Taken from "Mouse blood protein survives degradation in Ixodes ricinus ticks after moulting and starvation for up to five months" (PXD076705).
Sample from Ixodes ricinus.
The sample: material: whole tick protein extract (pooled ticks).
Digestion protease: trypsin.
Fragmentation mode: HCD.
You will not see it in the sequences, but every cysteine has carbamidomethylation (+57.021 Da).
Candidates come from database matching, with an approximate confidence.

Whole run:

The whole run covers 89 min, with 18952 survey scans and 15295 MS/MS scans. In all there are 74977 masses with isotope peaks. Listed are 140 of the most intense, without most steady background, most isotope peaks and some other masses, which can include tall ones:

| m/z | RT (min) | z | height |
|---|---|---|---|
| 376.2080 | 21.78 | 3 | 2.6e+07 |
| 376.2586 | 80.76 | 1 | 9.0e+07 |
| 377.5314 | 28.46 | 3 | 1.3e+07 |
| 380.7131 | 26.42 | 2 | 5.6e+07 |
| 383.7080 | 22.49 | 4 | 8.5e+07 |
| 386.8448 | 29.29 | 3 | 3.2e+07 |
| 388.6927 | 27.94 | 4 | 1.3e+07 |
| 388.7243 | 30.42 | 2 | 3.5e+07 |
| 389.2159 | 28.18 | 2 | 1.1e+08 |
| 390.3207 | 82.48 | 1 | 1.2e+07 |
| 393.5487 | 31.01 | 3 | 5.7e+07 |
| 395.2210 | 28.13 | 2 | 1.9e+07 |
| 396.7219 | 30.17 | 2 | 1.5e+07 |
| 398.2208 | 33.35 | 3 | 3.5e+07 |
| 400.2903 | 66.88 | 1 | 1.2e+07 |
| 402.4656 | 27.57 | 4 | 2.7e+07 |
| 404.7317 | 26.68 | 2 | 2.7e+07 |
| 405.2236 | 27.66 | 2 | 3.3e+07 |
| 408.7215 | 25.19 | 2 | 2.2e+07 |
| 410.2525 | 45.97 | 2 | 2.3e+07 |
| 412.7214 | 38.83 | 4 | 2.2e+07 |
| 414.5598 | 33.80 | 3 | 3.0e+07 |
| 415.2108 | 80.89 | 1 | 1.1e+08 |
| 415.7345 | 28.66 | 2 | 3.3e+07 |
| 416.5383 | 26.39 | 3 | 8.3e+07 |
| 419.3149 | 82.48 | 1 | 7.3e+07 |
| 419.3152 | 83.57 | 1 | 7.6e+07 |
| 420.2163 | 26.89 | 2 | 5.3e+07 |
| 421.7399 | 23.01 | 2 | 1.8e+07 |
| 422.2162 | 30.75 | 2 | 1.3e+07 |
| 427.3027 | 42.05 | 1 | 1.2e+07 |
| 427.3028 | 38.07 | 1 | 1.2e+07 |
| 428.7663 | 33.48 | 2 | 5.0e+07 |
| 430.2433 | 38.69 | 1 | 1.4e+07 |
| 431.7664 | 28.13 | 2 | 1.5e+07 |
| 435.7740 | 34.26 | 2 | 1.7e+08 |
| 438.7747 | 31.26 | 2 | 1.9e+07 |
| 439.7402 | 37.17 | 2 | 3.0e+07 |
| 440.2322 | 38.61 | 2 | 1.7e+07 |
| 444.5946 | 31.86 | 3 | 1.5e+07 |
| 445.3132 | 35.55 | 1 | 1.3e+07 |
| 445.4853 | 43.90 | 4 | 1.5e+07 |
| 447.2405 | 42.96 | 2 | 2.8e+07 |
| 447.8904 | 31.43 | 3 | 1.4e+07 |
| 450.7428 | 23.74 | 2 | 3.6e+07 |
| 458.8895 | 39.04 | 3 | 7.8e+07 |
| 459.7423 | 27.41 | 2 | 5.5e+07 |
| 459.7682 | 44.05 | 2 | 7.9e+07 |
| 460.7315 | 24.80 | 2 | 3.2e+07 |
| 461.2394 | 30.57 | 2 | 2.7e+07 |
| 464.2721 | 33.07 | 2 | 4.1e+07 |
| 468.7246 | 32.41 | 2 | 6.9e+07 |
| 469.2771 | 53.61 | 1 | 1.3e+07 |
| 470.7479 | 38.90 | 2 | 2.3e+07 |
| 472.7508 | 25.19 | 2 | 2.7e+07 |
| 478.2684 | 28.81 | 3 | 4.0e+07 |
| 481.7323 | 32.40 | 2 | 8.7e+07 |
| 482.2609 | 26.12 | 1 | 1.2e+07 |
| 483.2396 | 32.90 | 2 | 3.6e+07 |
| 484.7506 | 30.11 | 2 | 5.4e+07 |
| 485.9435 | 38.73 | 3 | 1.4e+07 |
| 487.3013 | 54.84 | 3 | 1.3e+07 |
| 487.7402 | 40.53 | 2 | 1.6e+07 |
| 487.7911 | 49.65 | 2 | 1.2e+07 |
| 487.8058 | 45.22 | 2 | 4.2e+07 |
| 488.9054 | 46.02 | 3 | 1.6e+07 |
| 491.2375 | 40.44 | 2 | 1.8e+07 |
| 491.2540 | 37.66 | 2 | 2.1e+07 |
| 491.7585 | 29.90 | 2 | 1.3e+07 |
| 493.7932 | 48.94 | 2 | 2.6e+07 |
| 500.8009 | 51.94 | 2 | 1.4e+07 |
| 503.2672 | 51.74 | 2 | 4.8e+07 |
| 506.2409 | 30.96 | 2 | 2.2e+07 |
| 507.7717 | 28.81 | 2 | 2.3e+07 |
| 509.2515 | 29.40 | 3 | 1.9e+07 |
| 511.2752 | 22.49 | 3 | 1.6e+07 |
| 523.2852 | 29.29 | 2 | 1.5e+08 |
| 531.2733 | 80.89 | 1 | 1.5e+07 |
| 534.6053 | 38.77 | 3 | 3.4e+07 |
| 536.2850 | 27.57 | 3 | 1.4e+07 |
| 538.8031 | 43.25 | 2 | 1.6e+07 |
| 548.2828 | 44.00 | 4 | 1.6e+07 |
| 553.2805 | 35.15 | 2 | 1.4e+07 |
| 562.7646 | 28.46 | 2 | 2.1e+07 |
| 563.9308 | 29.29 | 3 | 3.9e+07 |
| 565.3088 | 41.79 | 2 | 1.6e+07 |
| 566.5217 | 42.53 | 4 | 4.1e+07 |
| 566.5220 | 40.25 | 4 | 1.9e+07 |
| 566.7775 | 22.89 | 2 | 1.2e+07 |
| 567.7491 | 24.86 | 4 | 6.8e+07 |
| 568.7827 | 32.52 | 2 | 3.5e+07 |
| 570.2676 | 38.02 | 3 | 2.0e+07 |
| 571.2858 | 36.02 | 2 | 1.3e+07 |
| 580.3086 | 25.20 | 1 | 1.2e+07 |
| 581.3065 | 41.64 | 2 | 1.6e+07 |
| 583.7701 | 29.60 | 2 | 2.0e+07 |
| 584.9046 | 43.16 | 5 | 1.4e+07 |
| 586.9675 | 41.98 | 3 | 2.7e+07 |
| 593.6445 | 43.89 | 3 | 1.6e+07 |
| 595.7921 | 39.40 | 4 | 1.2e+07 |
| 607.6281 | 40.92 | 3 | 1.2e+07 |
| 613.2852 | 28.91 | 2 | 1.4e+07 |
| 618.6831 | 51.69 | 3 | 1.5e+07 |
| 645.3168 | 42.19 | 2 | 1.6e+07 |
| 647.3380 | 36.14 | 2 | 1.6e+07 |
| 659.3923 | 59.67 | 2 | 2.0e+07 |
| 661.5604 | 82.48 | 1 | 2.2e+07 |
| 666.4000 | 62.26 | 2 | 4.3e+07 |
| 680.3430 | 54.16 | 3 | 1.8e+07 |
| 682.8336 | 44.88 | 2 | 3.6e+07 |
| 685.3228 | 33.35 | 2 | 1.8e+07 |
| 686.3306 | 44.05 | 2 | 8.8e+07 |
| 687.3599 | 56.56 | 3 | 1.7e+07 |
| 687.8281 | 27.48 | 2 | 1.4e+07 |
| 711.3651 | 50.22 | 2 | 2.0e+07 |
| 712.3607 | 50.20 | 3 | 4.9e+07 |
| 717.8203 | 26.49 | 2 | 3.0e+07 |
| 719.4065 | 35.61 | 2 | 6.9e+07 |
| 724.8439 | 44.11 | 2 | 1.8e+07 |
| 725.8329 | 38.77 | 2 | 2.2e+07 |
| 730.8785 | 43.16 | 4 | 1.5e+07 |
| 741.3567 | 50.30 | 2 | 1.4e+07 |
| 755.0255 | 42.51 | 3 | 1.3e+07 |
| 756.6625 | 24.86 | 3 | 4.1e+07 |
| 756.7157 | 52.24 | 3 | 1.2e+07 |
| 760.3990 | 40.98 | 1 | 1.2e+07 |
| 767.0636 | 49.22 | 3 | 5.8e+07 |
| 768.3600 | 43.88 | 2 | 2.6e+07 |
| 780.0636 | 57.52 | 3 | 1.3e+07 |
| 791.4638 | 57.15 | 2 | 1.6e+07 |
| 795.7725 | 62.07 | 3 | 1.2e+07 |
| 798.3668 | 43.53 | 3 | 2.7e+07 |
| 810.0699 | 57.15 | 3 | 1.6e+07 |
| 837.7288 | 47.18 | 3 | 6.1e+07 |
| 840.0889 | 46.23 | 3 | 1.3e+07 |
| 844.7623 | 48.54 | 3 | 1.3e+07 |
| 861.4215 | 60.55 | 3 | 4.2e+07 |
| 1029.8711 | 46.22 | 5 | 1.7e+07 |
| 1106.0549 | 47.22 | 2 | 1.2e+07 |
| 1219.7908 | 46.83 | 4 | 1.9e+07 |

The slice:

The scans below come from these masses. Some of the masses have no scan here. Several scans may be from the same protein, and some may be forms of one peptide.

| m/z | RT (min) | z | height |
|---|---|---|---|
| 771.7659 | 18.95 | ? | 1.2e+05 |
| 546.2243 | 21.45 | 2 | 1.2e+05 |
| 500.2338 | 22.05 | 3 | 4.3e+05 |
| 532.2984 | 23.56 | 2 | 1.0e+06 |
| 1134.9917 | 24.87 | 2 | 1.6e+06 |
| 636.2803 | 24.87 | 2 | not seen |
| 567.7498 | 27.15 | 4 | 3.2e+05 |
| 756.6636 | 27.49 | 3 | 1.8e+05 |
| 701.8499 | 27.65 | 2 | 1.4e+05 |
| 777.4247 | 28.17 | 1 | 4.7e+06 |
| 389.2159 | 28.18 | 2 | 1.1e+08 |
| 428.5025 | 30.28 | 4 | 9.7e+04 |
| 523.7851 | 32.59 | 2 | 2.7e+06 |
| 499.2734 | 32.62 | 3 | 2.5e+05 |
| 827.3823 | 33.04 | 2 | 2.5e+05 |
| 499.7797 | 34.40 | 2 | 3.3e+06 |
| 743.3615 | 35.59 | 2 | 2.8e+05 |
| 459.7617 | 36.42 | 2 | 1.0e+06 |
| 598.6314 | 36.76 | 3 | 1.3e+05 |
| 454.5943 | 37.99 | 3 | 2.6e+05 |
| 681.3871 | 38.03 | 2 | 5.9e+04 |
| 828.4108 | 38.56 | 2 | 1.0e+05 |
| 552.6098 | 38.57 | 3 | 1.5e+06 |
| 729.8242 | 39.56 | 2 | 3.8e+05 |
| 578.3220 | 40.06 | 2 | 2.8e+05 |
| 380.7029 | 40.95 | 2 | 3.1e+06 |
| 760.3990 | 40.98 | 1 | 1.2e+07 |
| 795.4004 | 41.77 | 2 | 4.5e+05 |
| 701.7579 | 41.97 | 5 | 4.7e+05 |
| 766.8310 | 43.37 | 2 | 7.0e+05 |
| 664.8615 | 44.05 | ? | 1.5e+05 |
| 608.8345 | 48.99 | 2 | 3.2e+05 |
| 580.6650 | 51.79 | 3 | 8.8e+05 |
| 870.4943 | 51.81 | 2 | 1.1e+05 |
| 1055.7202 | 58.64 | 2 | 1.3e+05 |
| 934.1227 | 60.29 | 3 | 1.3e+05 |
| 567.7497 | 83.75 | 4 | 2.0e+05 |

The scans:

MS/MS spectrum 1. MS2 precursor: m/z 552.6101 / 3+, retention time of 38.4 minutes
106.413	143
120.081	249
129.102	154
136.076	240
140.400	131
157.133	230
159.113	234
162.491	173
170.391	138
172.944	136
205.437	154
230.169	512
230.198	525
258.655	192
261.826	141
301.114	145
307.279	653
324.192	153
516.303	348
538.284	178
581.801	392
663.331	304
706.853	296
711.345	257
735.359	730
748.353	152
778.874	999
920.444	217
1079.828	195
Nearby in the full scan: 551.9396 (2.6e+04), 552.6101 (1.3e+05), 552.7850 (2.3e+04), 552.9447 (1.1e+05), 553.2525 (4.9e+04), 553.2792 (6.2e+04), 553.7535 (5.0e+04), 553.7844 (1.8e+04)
Shortlist:
1) VSGSYSFSLPDGRQR, probability 99%
Protein: Putative cuticle protein (A0A0K8R8V3)
Peak labels: 778.874 = y14^2, 735.359 = y13^2, 581.801 = y10^2, 516.303 = y4, 663.331 = y11^2, 706.853 = y12^2, 711.345 = y6-NH3, 120.081 = immonium F, 136.076 = immonium Y, 159.113 = a2, 258.655 = y4^2, 538.284 = y9^2

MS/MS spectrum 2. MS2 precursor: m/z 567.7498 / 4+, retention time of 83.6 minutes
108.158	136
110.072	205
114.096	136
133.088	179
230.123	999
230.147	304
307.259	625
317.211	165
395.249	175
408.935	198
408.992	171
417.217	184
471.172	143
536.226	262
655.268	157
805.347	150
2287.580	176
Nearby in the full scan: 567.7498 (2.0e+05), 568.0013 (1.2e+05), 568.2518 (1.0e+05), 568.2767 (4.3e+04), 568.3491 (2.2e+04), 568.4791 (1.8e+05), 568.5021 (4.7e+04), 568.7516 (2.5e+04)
Shortlist:
1) HETTGEDGAVTVHEESGDGQGR, probability 60%
2) none of these, probability 40%
Protein: Putative cuticle protein (A0A0K8R8V3), if the peptide is right
Peak labels: 536.226 = y10^2, 110.072 = immonium H, 417.217 = y4, 655.268 = b6, 805.347 = y8

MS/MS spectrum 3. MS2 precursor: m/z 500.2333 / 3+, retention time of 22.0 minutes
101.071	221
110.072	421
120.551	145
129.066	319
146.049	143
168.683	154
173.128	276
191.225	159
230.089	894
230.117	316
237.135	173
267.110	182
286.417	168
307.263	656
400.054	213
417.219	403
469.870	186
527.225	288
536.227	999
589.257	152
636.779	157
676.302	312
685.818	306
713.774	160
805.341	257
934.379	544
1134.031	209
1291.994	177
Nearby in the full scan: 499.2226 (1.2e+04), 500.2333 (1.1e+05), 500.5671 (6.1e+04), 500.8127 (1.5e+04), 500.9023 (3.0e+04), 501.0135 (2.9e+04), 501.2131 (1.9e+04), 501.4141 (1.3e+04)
Shortlist:
1) GAVTVHEESGDGQGR, probability 99%
Protein: Putative cuticle protein (A0A0K8R8V3)
Peak labels: 536.227 = y10^2, 934.379 = y9, 110.072 = immonium H, 417.219 = y4, 129.066 = b2, 676.302 = y7, 685.818 = y13^2, 527.225 = y10-H2O^2, 805.341 = y8, 101.071 = a2, 267.110 = internal-HE, 237.135 = internal-VH, 589.257 = y6

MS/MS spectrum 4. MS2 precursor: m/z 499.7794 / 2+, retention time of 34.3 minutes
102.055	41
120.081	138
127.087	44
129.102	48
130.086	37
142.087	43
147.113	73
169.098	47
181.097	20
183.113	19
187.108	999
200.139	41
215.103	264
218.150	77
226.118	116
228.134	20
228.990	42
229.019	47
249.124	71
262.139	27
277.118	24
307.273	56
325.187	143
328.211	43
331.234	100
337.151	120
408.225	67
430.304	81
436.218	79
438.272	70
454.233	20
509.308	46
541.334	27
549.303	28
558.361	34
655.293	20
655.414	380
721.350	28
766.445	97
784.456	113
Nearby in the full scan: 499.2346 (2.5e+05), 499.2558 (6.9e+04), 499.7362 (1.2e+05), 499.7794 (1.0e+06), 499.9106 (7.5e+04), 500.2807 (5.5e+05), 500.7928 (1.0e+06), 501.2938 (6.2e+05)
Shortlist:
1) DVEPQVLAK, probability 99%
Protein: Uncharacterized protein (V5H9X6)
Peak labels: 187.108 = a2, 655.414 = y6, 215.103 = b2, 325.187 = internal-PQV, 226.118 = internal-PQ, 784.456 = y7, 331.234 = y3, 766.445 = y7-H2O, 430.304 = y4, 218.150 = y2, 147.113 = y1, 438.272 = internal-PQVL, 129.102 = y1-H2O, 509.308 = internal-PQVLA, 328.211 = y6^2, 200.139 = y2-H2O, 102.055 = immonium E, 130.086 = y1-NH3, 558.361 = y5, 541.334 = y5-NH3, 454.233 = internal-VEPQ, 228.134 = internal-QV

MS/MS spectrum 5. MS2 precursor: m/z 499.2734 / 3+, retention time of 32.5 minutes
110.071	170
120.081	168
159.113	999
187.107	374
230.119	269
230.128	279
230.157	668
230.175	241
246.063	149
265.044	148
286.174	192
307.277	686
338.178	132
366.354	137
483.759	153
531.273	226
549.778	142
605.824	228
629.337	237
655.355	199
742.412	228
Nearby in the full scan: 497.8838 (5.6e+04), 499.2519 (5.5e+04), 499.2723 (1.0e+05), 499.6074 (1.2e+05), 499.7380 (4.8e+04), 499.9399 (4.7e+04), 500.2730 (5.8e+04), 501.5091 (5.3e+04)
Shortlist:
1) SVVLMSHLGRPDGK, probability 90%
Protein: Phosphoglycerate kinase (V5HHU3)
Peak labels: 159.113 = a2, 187.107 = b2, 629.337 = y6, 742.412 = y7, 605.824 = y11^2, 655.355 = y12^2, 286.174 = b3, 110.071 = immonium H, 483.759 = y9^2

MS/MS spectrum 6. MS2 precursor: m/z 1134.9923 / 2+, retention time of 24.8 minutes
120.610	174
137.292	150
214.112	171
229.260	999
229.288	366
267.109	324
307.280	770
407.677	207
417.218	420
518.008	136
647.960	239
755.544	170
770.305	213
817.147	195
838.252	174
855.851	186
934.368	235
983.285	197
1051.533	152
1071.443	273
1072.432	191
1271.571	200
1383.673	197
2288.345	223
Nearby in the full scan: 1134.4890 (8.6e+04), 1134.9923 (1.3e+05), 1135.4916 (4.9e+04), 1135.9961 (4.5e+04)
Shortlist:
1) HETTGEDGAVTVHEESGDGQGR via the M+1 peak, probability 90%
Protein: Putative cuticle protein (A0A0K8R8V3)
Peak labels: 417.218 = y4, 267.109 = b2, 1071.443 = y10, 934.368 = y9, 770.305 = b7, 1271.571 = y12

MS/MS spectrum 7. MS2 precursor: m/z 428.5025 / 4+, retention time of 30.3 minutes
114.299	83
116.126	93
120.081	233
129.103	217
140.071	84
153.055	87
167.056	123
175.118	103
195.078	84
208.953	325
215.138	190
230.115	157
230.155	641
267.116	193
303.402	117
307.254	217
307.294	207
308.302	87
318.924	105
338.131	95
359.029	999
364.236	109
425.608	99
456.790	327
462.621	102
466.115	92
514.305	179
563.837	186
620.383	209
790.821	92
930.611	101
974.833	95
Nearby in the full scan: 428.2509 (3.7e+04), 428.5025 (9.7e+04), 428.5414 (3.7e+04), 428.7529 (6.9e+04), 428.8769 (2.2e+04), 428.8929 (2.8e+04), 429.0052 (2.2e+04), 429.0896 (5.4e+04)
Shortlist:
1) IETQIVDGKPTVVRR, probability 90%
Protein: Putative ankyrin (V5I4L6)
Peak labels: 456.790 = y8^2, 620.383 = y11^2, 215.138 = a2, 563.837 = y10^2, 514.305 = y9^2, 364.236 = y6^2, 175.118 = y1

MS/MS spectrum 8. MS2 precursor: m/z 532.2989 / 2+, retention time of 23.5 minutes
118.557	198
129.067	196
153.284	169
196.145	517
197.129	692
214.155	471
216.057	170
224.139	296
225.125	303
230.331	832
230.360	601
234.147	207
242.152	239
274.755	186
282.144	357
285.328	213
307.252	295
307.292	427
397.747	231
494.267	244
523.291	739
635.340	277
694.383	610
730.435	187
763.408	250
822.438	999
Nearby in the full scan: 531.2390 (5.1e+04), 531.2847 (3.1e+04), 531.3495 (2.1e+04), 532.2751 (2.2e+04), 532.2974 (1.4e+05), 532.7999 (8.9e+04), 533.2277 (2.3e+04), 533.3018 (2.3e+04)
Shortlist:
1) QLGAGGFKSKA, probability 60%
2) none of these, probability 40%
Protein: Putative cuticle protein (A0A0K8R8V3), if the peptide is right
Peak labels: 822.438 = y9, 523.291 = parent-H2O^2, 694.383 = y7, 214.155 = a2, 282.144 = b3-NH3, 225.125 = b2-NH3, 224.139 = b2-H2O, 242.152 = b2, 129.067 = internal-GA

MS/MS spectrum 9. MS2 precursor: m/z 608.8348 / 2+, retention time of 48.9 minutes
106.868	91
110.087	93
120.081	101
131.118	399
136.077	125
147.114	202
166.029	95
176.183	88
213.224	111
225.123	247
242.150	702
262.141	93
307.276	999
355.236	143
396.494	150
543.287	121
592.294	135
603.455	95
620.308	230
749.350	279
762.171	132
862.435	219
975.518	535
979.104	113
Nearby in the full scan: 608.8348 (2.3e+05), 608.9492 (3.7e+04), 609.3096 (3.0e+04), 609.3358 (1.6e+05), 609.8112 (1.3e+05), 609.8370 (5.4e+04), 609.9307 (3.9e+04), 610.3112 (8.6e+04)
Shortlist:
1) IQLIENMLDK, probability 99%
Protein: Phosphoglycerate kinase (V5HHU3)
Peak labels: 242.150 = b2, 975.518 = y8, 749.350 = y6, 225.123 = b2-NH3, 620.308 = y5, 862.435 = y7, 147.114 = y1, 355.236 = b3, 543.287 = y9-H2O^2, 262.141 = y2

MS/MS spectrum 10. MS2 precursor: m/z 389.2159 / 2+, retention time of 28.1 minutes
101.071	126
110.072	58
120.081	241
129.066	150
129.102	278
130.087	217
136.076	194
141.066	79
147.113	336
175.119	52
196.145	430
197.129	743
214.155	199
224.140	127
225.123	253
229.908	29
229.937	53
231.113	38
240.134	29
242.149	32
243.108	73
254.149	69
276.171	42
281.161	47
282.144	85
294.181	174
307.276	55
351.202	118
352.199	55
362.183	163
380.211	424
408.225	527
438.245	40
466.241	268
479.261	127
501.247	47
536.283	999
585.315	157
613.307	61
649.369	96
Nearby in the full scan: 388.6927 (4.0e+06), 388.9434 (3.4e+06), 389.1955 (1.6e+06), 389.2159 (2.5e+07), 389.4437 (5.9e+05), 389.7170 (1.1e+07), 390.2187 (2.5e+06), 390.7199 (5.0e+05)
Shortlist:
1) QLGAGGFK, probability 99%
Protein: Putative cuticle protein (A0A0K8R8V3)
Peak labels: 536.283 = y6, 408.225 = y4, 380.211 = parent-H2O^2, 147.113 = y1, 129.102 = y1-H2O, 466.241 = b6-H2O, 225.123 = b2-NH3, 120.081 = immonium F, 130.087 = y1-NH3, 214.155 = a2, 294.181 = y2, 129.066 = internal-GA, 479.261 = y5, 224.140 = b2-H2O, 101.071 = a1, 351.202 = y3, 649.369 = y7, 282.144 = b3-NH3, 243.108 = internal-GAGG, 613.307 = b7-H2O, 352.199 = b4-H2O, 281.161 = b3-H2O, 276.171 = y2-H2O, 242.149 = b2, 240.134 = y5^2

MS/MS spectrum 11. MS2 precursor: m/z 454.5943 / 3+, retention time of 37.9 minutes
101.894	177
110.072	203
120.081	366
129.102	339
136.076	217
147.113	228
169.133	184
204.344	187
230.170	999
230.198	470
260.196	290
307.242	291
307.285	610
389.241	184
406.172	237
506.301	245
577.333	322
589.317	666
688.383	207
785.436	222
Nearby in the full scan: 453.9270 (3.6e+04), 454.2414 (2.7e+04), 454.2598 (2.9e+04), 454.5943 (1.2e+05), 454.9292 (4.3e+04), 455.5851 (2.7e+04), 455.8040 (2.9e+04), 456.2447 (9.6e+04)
Shortlist:
1) KYTLAPVAEELK, probability 99%
Protein: Phosphoglycerate kinase (V5HHU3)
Peak labels: 589.317 = y5, 129.102 = y1-H2O, 577.333 = b5, 260.196 = y2, 506.301 = b4, 147.113 = y1, 785.436 = y7, 136.076 = immonium Y, 688.383 = y6, 389.241 = y3

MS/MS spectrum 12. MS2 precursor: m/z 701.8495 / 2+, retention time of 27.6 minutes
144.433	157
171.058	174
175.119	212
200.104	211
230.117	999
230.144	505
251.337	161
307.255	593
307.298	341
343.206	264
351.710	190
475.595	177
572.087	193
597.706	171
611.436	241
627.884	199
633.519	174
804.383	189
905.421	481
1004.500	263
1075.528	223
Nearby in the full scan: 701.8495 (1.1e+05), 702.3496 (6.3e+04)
Shortlist:
1) AQQAVTAAATDEAR, probability 90%
Protein: Putative mitochondrial f1f0-atp synthase subunit delta/atp16 (A0A6B0V074)
Peak labels: 905.421 = y9, 1004.500 = y10, 1075.528 = y11, 175.119 = y1, 200.104 = b2, 804.383 = y8

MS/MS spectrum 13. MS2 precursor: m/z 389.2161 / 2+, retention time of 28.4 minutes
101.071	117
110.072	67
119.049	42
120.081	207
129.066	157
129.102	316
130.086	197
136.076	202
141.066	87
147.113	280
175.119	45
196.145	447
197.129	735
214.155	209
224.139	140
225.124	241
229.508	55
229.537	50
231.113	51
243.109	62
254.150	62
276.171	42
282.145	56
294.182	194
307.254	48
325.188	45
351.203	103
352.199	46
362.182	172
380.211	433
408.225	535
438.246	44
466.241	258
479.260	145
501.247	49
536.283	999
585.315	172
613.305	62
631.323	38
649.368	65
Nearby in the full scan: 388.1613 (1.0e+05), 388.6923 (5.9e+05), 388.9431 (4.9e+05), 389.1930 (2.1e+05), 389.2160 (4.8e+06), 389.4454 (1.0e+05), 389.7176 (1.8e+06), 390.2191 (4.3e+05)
The same precursor as scan 10 and at about the same time. Shared peaks include scan 10's y1, y2, y3, y4, y5, y6 and y7.
Shortlist:
1) QLGAGGFK, probability 99%
Protein: Putative cuticle protein (A0A0K8R8V3)
Peak labels: 536.283 = y6, 408.225 = y4, 380.211 = parent-H2O^2, 129.102 = y1-H2O, 147.113 = y1, 466.241 = b6-H2O, 225.124 = b2-NH3, 214.155 = a2, 120.081 = immonium F, 130.086 = y1-NH3, 294.182 = y2, 129.066 = internal-GA, 479.260 = y5, 224.139 = b2-H2O, 101.071 = a1, 351.203 = y3, 649.368 = y7, 243.109 = internal-GAGG, 613.305 = b7-H2O, 282.145 = b3-NH3, 352.199 = b4-H2O, 325.188 = y7^2, 276.171 = y2-H2O, 631.323 = b7

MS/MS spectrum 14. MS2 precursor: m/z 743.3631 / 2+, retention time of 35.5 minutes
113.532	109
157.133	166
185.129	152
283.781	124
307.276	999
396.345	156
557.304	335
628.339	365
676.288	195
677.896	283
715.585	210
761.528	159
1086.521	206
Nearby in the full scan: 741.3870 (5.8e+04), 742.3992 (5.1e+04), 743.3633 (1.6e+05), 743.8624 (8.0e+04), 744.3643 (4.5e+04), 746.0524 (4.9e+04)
Shortlist:
1) ALSQDDLDAPSPTR, probability 90%
Protein: Putative ankyrin (V5I4L6)
Peak labels: 628.339 = y6, 557.304 = y5, 1086.521 = y10, 157.133 = a2, 185.129 = b2

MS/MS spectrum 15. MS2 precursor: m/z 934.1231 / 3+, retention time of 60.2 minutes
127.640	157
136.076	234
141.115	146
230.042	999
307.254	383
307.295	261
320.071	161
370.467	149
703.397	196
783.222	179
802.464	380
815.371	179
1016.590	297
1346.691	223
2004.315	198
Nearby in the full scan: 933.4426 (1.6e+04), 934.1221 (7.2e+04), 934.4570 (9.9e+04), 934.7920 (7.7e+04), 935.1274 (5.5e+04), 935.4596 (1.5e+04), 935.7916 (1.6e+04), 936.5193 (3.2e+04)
Shortlist:
1) VTENM[+15.9949]QIGSSLYDSDGATIVNSLLEK, probability 60%
2) none of these, probability 40%
Protein: Phosphoglycerate kinase (V5HHU3), if the peptide is right
Peak labels: 802.464 = y7, 1016.590 = y9, 136.076 = immonium Y, 1346.691 = y13, 703.397 = y6, 815.371 = b7-NH3

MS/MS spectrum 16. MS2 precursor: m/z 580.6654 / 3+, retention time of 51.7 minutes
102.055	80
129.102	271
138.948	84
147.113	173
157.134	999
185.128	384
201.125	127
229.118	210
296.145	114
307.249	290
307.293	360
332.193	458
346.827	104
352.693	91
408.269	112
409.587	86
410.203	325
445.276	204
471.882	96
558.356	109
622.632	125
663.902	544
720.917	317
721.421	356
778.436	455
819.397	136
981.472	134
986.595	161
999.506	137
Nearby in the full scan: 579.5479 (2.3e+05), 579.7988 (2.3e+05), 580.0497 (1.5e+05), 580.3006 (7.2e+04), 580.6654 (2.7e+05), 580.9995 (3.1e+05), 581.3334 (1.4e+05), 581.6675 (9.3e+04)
Shortlist:
1) ALDNPSRPFLAILGGAK, probability 99%
Protein: Phosphoglycerate kinase (V5HHU3)
Peak labels: 157.134 = a2, 663.902 = y13^2, 332.193 = y4, 778.436 = y15^2, 185.128 = b2, 721.421 = y14^2 iso1, 720.917 = y14^2, 129.102 = y1-H2O, 229.118 = internal-LD, 445.276 = y5, 147.113 = y1, 986.595 = y10, 981.472 = b9-NH3, 201.125 = y2-NH3, 558.356 = y6

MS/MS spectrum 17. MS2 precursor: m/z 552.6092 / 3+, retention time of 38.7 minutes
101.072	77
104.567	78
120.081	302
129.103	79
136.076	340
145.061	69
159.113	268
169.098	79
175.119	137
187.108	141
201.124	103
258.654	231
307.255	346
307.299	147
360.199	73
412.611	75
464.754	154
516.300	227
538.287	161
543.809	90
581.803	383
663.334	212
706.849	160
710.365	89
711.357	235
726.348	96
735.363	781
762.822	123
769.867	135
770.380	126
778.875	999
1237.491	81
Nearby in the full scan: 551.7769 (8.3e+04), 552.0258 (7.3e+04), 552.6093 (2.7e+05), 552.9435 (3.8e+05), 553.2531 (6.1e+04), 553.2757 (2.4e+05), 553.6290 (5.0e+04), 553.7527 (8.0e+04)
Same precursor as scan 1 and at about the same time. The peaks in common include scan 1's y4, y4^2, y9^2, y10^2, y11^2, y12^2, y13^2 and y14^2.
Shortlist:
1) VSGSYSFSLPDGRQR, probability 99%
Protein: Putative cuticle protein (A0A0K8R8V3)
Peak labels: 778.875 = y14^2, 735.363 = y13^2, 581.803 = y10^2, 136.076 = immonium Y, 120.081 = immonium F, 159.113 = a2, 711.357 = y6-NH3, 258.654 = y4^2, 516.300 = y4, 663.334 = y11^2, 538.287 = y9^2, 706.849 = y12^2, 464.754 = y8^2, 187.108 = b2, 175.119 = y1, 769.867 = y14-H2O^2, 201.124 = internal-SL, 710.365 = y6-H2O, 169.098 = b2-H2O, 101.072 = immonium Q, 145.061 = internal-SG

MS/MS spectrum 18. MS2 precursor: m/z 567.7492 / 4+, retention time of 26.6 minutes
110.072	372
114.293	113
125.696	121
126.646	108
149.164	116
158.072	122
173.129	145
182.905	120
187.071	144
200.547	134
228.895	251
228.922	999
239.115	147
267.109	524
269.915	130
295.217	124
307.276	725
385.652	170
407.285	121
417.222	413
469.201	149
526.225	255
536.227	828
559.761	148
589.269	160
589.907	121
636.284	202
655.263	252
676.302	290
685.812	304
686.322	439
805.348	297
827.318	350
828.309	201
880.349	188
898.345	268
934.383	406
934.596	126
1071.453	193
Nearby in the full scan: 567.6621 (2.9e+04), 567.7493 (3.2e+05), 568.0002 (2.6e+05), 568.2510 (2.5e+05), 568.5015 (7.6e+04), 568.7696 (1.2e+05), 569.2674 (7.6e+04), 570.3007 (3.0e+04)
Relative to scan 3, the neutral mass is about 769.29 Da heavier. Recurring here: that scan's y4, y6, y7, y8, y9, y10^2 and y13^2. Moved by the same mass: that scan's b2 to 898.345 (b9 here).
Shortlist:
1) HETTGEDGAVTVHEESGDGQGR, probability 99%
Protein: Putative cuticle protein (A0A0K8R8V3)
Peak labels: 536.227 = y10^2, 267.109 = b2, 417.222 = y4, 934.383 = y9, 110.072 = immonium H, 827.318 = b8, 685.812 = y13^2, 805.348 = y8, 676.302 = y7, 898.345 = b9, 526.225 = b5, 655.263 = b6, 636.284 = y12^2, 1071.453 = y10, 880.349 = b9-H2O, 385.652 = b7^2, 589.269 = y6, 469.201 = b4, 239.115 = a2, 187.071 = internal-GE

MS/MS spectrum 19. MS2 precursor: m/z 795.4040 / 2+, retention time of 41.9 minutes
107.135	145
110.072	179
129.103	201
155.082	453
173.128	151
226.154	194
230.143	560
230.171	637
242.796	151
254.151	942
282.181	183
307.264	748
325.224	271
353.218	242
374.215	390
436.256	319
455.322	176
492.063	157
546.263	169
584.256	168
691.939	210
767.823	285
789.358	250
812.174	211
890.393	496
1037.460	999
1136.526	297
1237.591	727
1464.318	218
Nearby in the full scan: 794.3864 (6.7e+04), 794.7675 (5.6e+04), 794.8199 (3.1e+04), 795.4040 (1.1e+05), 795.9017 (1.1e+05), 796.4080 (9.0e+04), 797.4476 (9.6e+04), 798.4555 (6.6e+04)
Shortlist:
1) PGVVTVFTNEGDAQR, probability 90%
Protein: Putative mitochondrial f1f0-atp synthase subunit delta/atp16 (A0A6B0V074)
Peak labels: 1037.460 = y9, 254.151 = b3, 1237.591 = y11, 890.393 = y8, 155.082 = b2, 374.215 = y3, 436.256 = b5-H2O, 1136.526 = y10, 325.224 = a4, 789.358 = y7, 353.218 = b4, 226.154 = a3, 546.263 = y5

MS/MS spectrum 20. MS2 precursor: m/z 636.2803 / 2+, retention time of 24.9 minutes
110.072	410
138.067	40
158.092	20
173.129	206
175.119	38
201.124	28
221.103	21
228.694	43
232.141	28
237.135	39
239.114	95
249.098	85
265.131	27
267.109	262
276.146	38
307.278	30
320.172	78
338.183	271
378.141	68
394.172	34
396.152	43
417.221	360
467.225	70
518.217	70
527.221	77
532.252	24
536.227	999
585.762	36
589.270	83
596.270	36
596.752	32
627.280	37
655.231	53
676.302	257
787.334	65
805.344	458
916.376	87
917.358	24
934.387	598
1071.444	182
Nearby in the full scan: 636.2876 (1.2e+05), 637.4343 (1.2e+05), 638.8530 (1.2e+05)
Compared with scan 3, this peptide measures about 227.13 Da lighter. Recurring here: scan 3's y4, y6, y7, y8, y9 and y10^2.
Shortlist:
1) TVHEESGDGQGR, probability 90%
Protein: Putative cuticle protein (A0A0K8R8V3)
Peak labels: 536.227 = y10^2, 934.387 = y9, 805.344 = y8, 110.072 = immonium H, 417.221 = y4, 338.183 = b3, 267.109 = internal-HE, 676.302 = y7, 173.129 = a2, 1071.444 = y10, 239.114 = internal-HE-CO, 916.376 = y9-H2O, 249.098 = internal-HE-H2O, 589.270 = y6, 320.172 = b3-H2O, 527.221 = y10-H2O^2, 467.225 = b4, 378.141 = internal-HEE-H2O, 787.334 = y8-H2O, 396.152 = internal-HEE, 237.135 = internal-VH, 175.119 = y1, 627.280 = parent-H2O^2, 585.762 = y11^2, 596.270 = b5, 394.172 = y8-H2O^2, 232.141 = y2, 201.124 = b2, 532.252 = y5, 917.358 = y9-NH3, 158.092 = y1-NH3

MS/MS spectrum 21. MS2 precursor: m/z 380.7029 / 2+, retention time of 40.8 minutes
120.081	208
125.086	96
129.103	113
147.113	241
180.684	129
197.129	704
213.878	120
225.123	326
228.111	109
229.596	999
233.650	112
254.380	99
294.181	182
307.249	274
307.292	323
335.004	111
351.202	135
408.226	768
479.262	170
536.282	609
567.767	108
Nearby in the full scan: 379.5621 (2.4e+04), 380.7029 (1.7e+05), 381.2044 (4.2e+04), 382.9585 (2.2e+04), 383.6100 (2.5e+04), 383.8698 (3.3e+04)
Against scan 10, this peptide measures about 17.03 Da lighter. The peaks in common include that scan's y1, y2, y3, y4, y5 and y6. Moved by the same mass: that scan's b2 to 225.123.
Shortlist:
1) [-17.0265]-QLGAGGFK, probability 99%
Protein: Putative cuticle protein (A0A0K8R8V3)
Peak labels: 408.226 = y4, 197.129 = a2, 536.282 = y6, 225.123 = b2, 147.113 = y1, 120.081 = immonium F, 294.181 = y2, 479.262 = y5, 351.202 = y3, 129.103 = y1-H2O

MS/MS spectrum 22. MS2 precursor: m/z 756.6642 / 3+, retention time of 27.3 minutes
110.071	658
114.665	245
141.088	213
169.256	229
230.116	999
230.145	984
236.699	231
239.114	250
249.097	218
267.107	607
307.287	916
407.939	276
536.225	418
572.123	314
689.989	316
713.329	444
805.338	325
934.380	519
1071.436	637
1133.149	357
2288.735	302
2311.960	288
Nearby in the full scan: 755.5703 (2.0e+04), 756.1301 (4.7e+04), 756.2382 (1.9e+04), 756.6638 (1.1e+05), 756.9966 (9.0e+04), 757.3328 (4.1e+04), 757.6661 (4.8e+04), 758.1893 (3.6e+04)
Same neutral mass as scan 18, at another charge. Recurring here: that scan's b2, y8, y9, y10 and y10^2.
Shortlist:
1) HETTGEDGAVTVHEESGDGQGR, probability 60%
2) none of these, probability 40%
Protein: Putative cuticle protein (A0A0K8R8V3), if the peptide is right
Peak labels: 110.071 = immonium H, 1071.436 = y10, 267.107 = b2, 934.380 = y9, 536.225 = y10^2, 805.338 = y8, 239.114 = a2, 249.097 = b2-H2O

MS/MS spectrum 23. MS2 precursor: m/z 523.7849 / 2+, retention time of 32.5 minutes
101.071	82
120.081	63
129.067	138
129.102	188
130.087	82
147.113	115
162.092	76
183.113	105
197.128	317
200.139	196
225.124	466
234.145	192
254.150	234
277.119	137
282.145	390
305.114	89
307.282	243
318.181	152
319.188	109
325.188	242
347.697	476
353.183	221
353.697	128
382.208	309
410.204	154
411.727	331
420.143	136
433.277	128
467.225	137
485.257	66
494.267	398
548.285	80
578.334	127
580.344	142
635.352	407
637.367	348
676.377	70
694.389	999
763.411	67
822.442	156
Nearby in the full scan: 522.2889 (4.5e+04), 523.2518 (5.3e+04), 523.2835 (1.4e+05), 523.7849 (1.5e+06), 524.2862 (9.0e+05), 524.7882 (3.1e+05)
Relative to scan 21, the neutral mass is about 286.16 Da heavier. The peaks in common include that scan's b2. Shifted by that mass: scan 21's y1 to 433.277 (y4 here), y2 to 580.344 (y5 here), y3 to 637.367 (y6 here), y4 to 694.389 (y7 here), y6 to 822.442 (y9 here).
Shortlist:
1) [-17.0265]-QLGAGGFKSKA, probability 99%
Protein: Putative cuticle protein (A0A0K8R8V3)
Peak labels: 694.389 = y7, 347.697 = y7^2, 225.124 = b2, 282.145 = b3, 637.367 = y6, 411.727 = y9^2, 197.128 = a2, 382.208 = a5, 325.188 = a4, 254.150 = a3, 353.183 = b4, 200.139 = y2-H2O, 822.442 = y9, 410.204 = b5, 580.344 = y5, 129.067 = internal-GA, 467.225 = b6, 433.277 = y4, 319.188 = y6^2, 101.071 = immonium Q, 676.377 = y7-H2O, 120.081 = immonium F

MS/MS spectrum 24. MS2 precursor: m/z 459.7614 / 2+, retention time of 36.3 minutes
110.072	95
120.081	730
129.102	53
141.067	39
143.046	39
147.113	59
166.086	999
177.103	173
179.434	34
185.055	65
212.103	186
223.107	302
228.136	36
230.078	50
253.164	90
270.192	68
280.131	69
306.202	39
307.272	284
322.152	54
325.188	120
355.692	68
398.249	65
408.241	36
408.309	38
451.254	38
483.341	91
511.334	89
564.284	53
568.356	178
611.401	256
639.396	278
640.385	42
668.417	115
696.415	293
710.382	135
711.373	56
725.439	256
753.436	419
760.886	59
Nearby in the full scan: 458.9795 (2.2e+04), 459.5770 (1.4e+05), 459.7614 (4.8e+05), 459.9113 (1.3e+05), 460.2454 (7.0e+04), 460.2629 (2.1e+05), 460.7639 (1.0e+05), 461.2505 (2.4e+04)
Shortlist:
1) LRQLGAGGF, probability 99%
Protein: Putative cuticle protein (A0A0K8R8V3)
Peak labels: 166.086 = y1, 120.081 = immonium F, 753.436 = b8, 223.107 = y2, 696.415 = b7, 639.396 = b6, 725.439 = a8, 611.401 = a6, 568.356 = b5, 668.417 = a7, 483.341 = a4, 253.164 = b2-NH3, 511.334 = b4, 280.131 = y3, 270.192 = b2, 398.249 = b3

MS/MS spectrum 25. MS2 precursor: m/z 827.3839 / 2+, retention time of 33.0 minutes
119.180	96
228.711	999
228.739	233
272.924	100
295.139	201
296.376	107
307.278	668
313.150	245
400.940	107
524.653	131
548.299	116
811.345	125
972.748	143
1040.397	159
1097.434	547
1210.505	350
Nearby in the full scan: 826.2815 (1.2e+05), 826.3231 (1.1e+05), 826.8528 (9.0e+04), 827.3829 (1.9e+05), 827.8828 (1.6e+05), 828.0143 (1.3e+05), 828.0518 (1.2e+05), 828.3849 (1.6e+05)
Shortlist:
1) GATTIIGGGDTATCCAK, probability 90%
Protein: Phosphoglycerate kinase (V5HHU3)
Peak labels: 1097.434 = y11, 1210.505 = y12, 313.150 = b4-H2O, 1040.397 = y10, 811.345 = y7

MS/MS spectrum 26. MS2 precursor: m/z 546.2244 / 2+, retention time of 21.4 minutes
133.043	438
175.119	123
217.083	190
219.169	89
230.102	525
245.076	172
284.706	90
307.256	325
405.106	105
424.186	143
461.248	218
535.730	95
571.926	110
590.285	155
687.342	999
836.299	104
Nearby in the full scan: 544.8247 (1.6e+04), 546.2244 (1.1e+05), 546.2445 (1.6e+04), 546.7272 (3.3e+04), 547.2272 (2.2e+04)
Shortlist:
1) DECPEGSAAR, probability 99%
Protein: Putative trypsin inhibitor like cysteine rich domain protein (V5GWR8)
Peak labels: 687.342 = y7, 133.043 = immonium C(cam), 461.248 = y5, 217.083 = a2, 245.076 = b2, 590.285 = y6, 424.186 = y8^2, 175.119 = y1, 405.106 = b3

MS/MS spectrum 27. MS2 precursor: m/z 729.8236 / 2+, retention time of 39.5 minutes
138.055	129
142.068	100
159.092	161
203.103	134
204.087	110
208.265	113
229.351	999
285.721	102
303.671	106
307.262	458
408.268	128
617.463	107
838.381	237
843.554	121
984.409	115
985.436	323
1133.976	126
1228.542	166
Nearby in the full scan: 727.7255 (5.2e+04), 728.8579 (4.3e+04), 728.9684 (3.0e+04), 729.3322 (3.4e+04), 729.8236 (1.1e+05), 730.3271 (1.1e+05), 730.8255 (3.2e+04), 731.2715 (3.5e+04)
Shortlist:
1) TEGWFNSNGQYR, probability 90%
Protein: Uncharacterized protein (V5H9X6)
Peak labels: 985.436 = y8, 838.381 = y7, 1228.542 = y10, 159.092 = immonium W, 203.103 = a2

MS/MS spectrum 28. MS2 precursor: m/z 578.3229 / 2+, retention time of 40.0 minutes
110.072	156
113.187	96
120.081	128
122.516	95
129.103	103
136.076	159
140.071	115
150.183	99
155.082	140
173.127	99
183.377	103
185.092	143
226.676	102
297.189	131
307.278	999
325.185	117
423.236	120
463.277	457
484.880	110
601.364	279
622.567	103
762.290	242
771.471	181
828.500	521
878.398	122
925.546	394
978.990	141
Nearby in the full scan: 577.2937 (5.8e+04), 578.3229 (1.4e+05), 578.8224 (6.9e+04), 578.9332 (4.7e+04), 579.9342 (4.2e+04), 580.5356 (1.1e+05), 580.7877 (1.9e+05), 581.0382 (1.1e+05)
Shortlist:
1) ETPGGLVEVVR, probability 90%
Protein: Putative ankyrin (V5I4L6)
Peak labels: 828.500 = y8, 463.277 = y9^2, 925.546 = y9, 601.364 = y5, 771.471 = y7, 325.185 = internal-PGGL

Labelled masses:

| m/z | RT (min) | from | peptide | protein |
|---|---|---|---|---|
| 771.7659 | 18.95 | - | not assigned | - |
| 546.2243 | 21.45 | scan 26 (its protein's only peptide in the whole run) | DECPEGSAAR | Putative trypsin inhibitor like cysteine rich domain protein (V5GWR8) (rests on one peptide) |
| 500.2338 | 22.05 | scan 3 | GAVTVHEESGDGQGR | Putative cuticle protein (A0A0K8R8V3) |
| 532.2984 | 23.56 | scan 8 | QLGAGGFKSKA (uncertain) | Putative cuticle protein (A0A0K8R8V3), if the peptide is right |
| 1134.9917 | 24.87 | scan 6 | HETTGEDGAVTVHEESGDGQGR via the M+1 peak | Putative cuticle protein (A0A0K8R8V3) |
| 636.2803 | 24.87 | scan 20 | TVHEESGDGQGR | Putative cuticle protein (A0A0K8R8V3) |
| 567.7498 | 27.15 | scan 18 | HETTGEDGAVTVHEESGDGQGR | Putative cuticle protein (A0A0K8R8V3) |
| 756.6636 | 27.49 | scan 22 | HETTGEDGAVTVHEESGDGQGR (uncertain) | Putative cuticle protein (A0A0K8R8V3), if the peptide is right |
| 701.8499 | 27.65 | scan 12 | AQQAVTAAATDEAR | Putative mitochondrial f1f0-atp synthase subunit delta/atp16 (A0A6B0V074) |
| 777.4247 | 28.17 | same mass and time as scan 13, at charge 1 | QLGAGGFK | Putative cuticle protein (A0A0K8R8V3) |
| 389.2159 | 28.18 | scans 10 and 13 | QLGAGGFK | Putative cuticle protein (A0A0K8R8V3) |
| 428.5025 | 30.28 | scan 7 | IETQIVDGKPTVVRR | Putative ankyrin (V5I4L6) |
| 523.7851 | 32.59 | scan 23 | [-17.0265]-QLGAGGFKSKA | Putative cuticle protein (A0A0K8R8V3) |
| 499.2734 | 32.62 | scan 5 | SVVLMSHLGRPDGK | Phosphoglycerate kinase (V5HHU3) |
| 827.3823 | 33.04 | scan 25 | GATTIIGGGDTATCCAK | Phosphoglycerate kinase (V5HHU3) |
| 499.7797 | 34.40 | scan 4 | DVEPQVLAK | Uncharacterized protein (V5H9X6) |
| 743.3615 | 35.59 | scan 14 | ALSQDDLDAPSPTR | Putative ankyrin (V5I4L6) |
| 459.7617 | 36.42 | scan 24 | LRQLGAGGF | Putative cuticle protein (A0A0K8R8V3) |
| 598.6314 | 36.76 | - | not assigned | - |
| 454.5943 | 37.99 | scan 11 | KYTLAPVAEELK | Phosphoglycerate kinase (V5HHU3) |
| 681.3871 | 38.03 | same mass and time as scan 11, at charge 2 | KYTLAPVAEELK | Phosphoglycerate kinase (V5HHU3) |
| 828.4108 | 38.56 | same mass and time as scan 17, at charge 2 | VSGSYSFSLPDGRQR | Putative cuticle protein (A0A0K8R8V3) |
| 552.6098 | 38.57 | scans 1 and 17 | VSGSYSFSLPDGRQR | Putative cuticle protein (A0A0K8R8V3) |
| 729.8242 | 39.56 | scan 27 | TEGWFNSNGQYR | Uncharacterized protein (V5H9X6) |
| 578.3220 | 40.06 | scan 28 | ETPGGLVEVVR | Putative ankyrin (V5I4L6) |
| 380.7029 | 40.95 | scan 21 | [-17.0265]-QLGAGGFK | Putative cuticle protein (A0A0K8R8V3) |
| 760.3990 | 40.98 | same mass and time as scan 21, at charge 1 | [-17.0265]-QLGAGGFK | Putative cuticle protein (A0A0K8R8V3) |
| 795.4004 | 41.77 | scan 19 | PGVVTVFTNEGDAQR | Putative mitochondrial f1f0-atp synthase subunit delta/atp16 (A0A6B0V074) |
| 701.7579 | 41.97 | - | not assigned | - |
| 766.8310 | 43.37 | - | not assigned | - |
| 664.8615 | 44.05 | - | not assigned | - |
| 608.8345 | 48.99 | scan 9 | IQLIENMLDK | Phosphoglycerate kinase (V5HHU3) |
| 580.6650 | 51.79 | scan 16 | ALDNPSRPFLAILGGAK | Phosphoglycerate kinase (V5HHU3) |
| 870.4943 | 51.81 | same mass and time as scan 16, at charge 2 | ALDNPSRPFLAILGGAK | Phosphoglycerate kinase (V5HHU3) |
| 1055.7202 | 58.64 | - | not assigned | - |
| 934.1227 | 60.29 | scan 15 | VTENM[+15.9949]QIGSSLYDSDGATIVNSLLEK (uncertain) | Phosphoglycerate kinase (V5HHU3), if the peptide is right |
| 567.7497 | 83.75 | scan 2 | HETTGEDGAVTVHEESGDGQGR (uncertain) | Putative cuticle protein (A0A0K8R8V3), if the peptide is right |

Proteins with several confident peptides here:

- Scans 1, 3, 6, 10, 13, 17, 18, 20, 21, 23 and 24: 7 peptides of Putative cuticle protein (A0A0K8R8V3). These scans cover residues 81-117 and 168-180 of its 180 residues. Scans 2, 8 and 22 may belong here too.
- Scans 4 and 27: 2 peptides of Uncharacterized protein (V5H9X6). These scans cover residues 57-68 and 84-92 of its 145 residues.
- Scans 5, 9, 11, 16 and 25: 5 peptides of Phosphoglycerate kinase (V5HHU3). These scans cover residues 56-69, 73-84, 198-214, 219-228 and 364-380 of its 455 residues. Scan 15 may belong here too.
- Scans 7, 14 and 28: 3 peptides of Putative ankyrin (V5I4L6). These scans cover residues 1581-1591, 1737-1751 and 2003-2016 of its 2222 residues.
- Scans 12 and 19: 2 peptides of Putative mitochondrial f1f0-atp synthase subunit delta/atp16 (A0A6B0V074). These scans cover residues 80-94 and 159-172 of its 190 residues.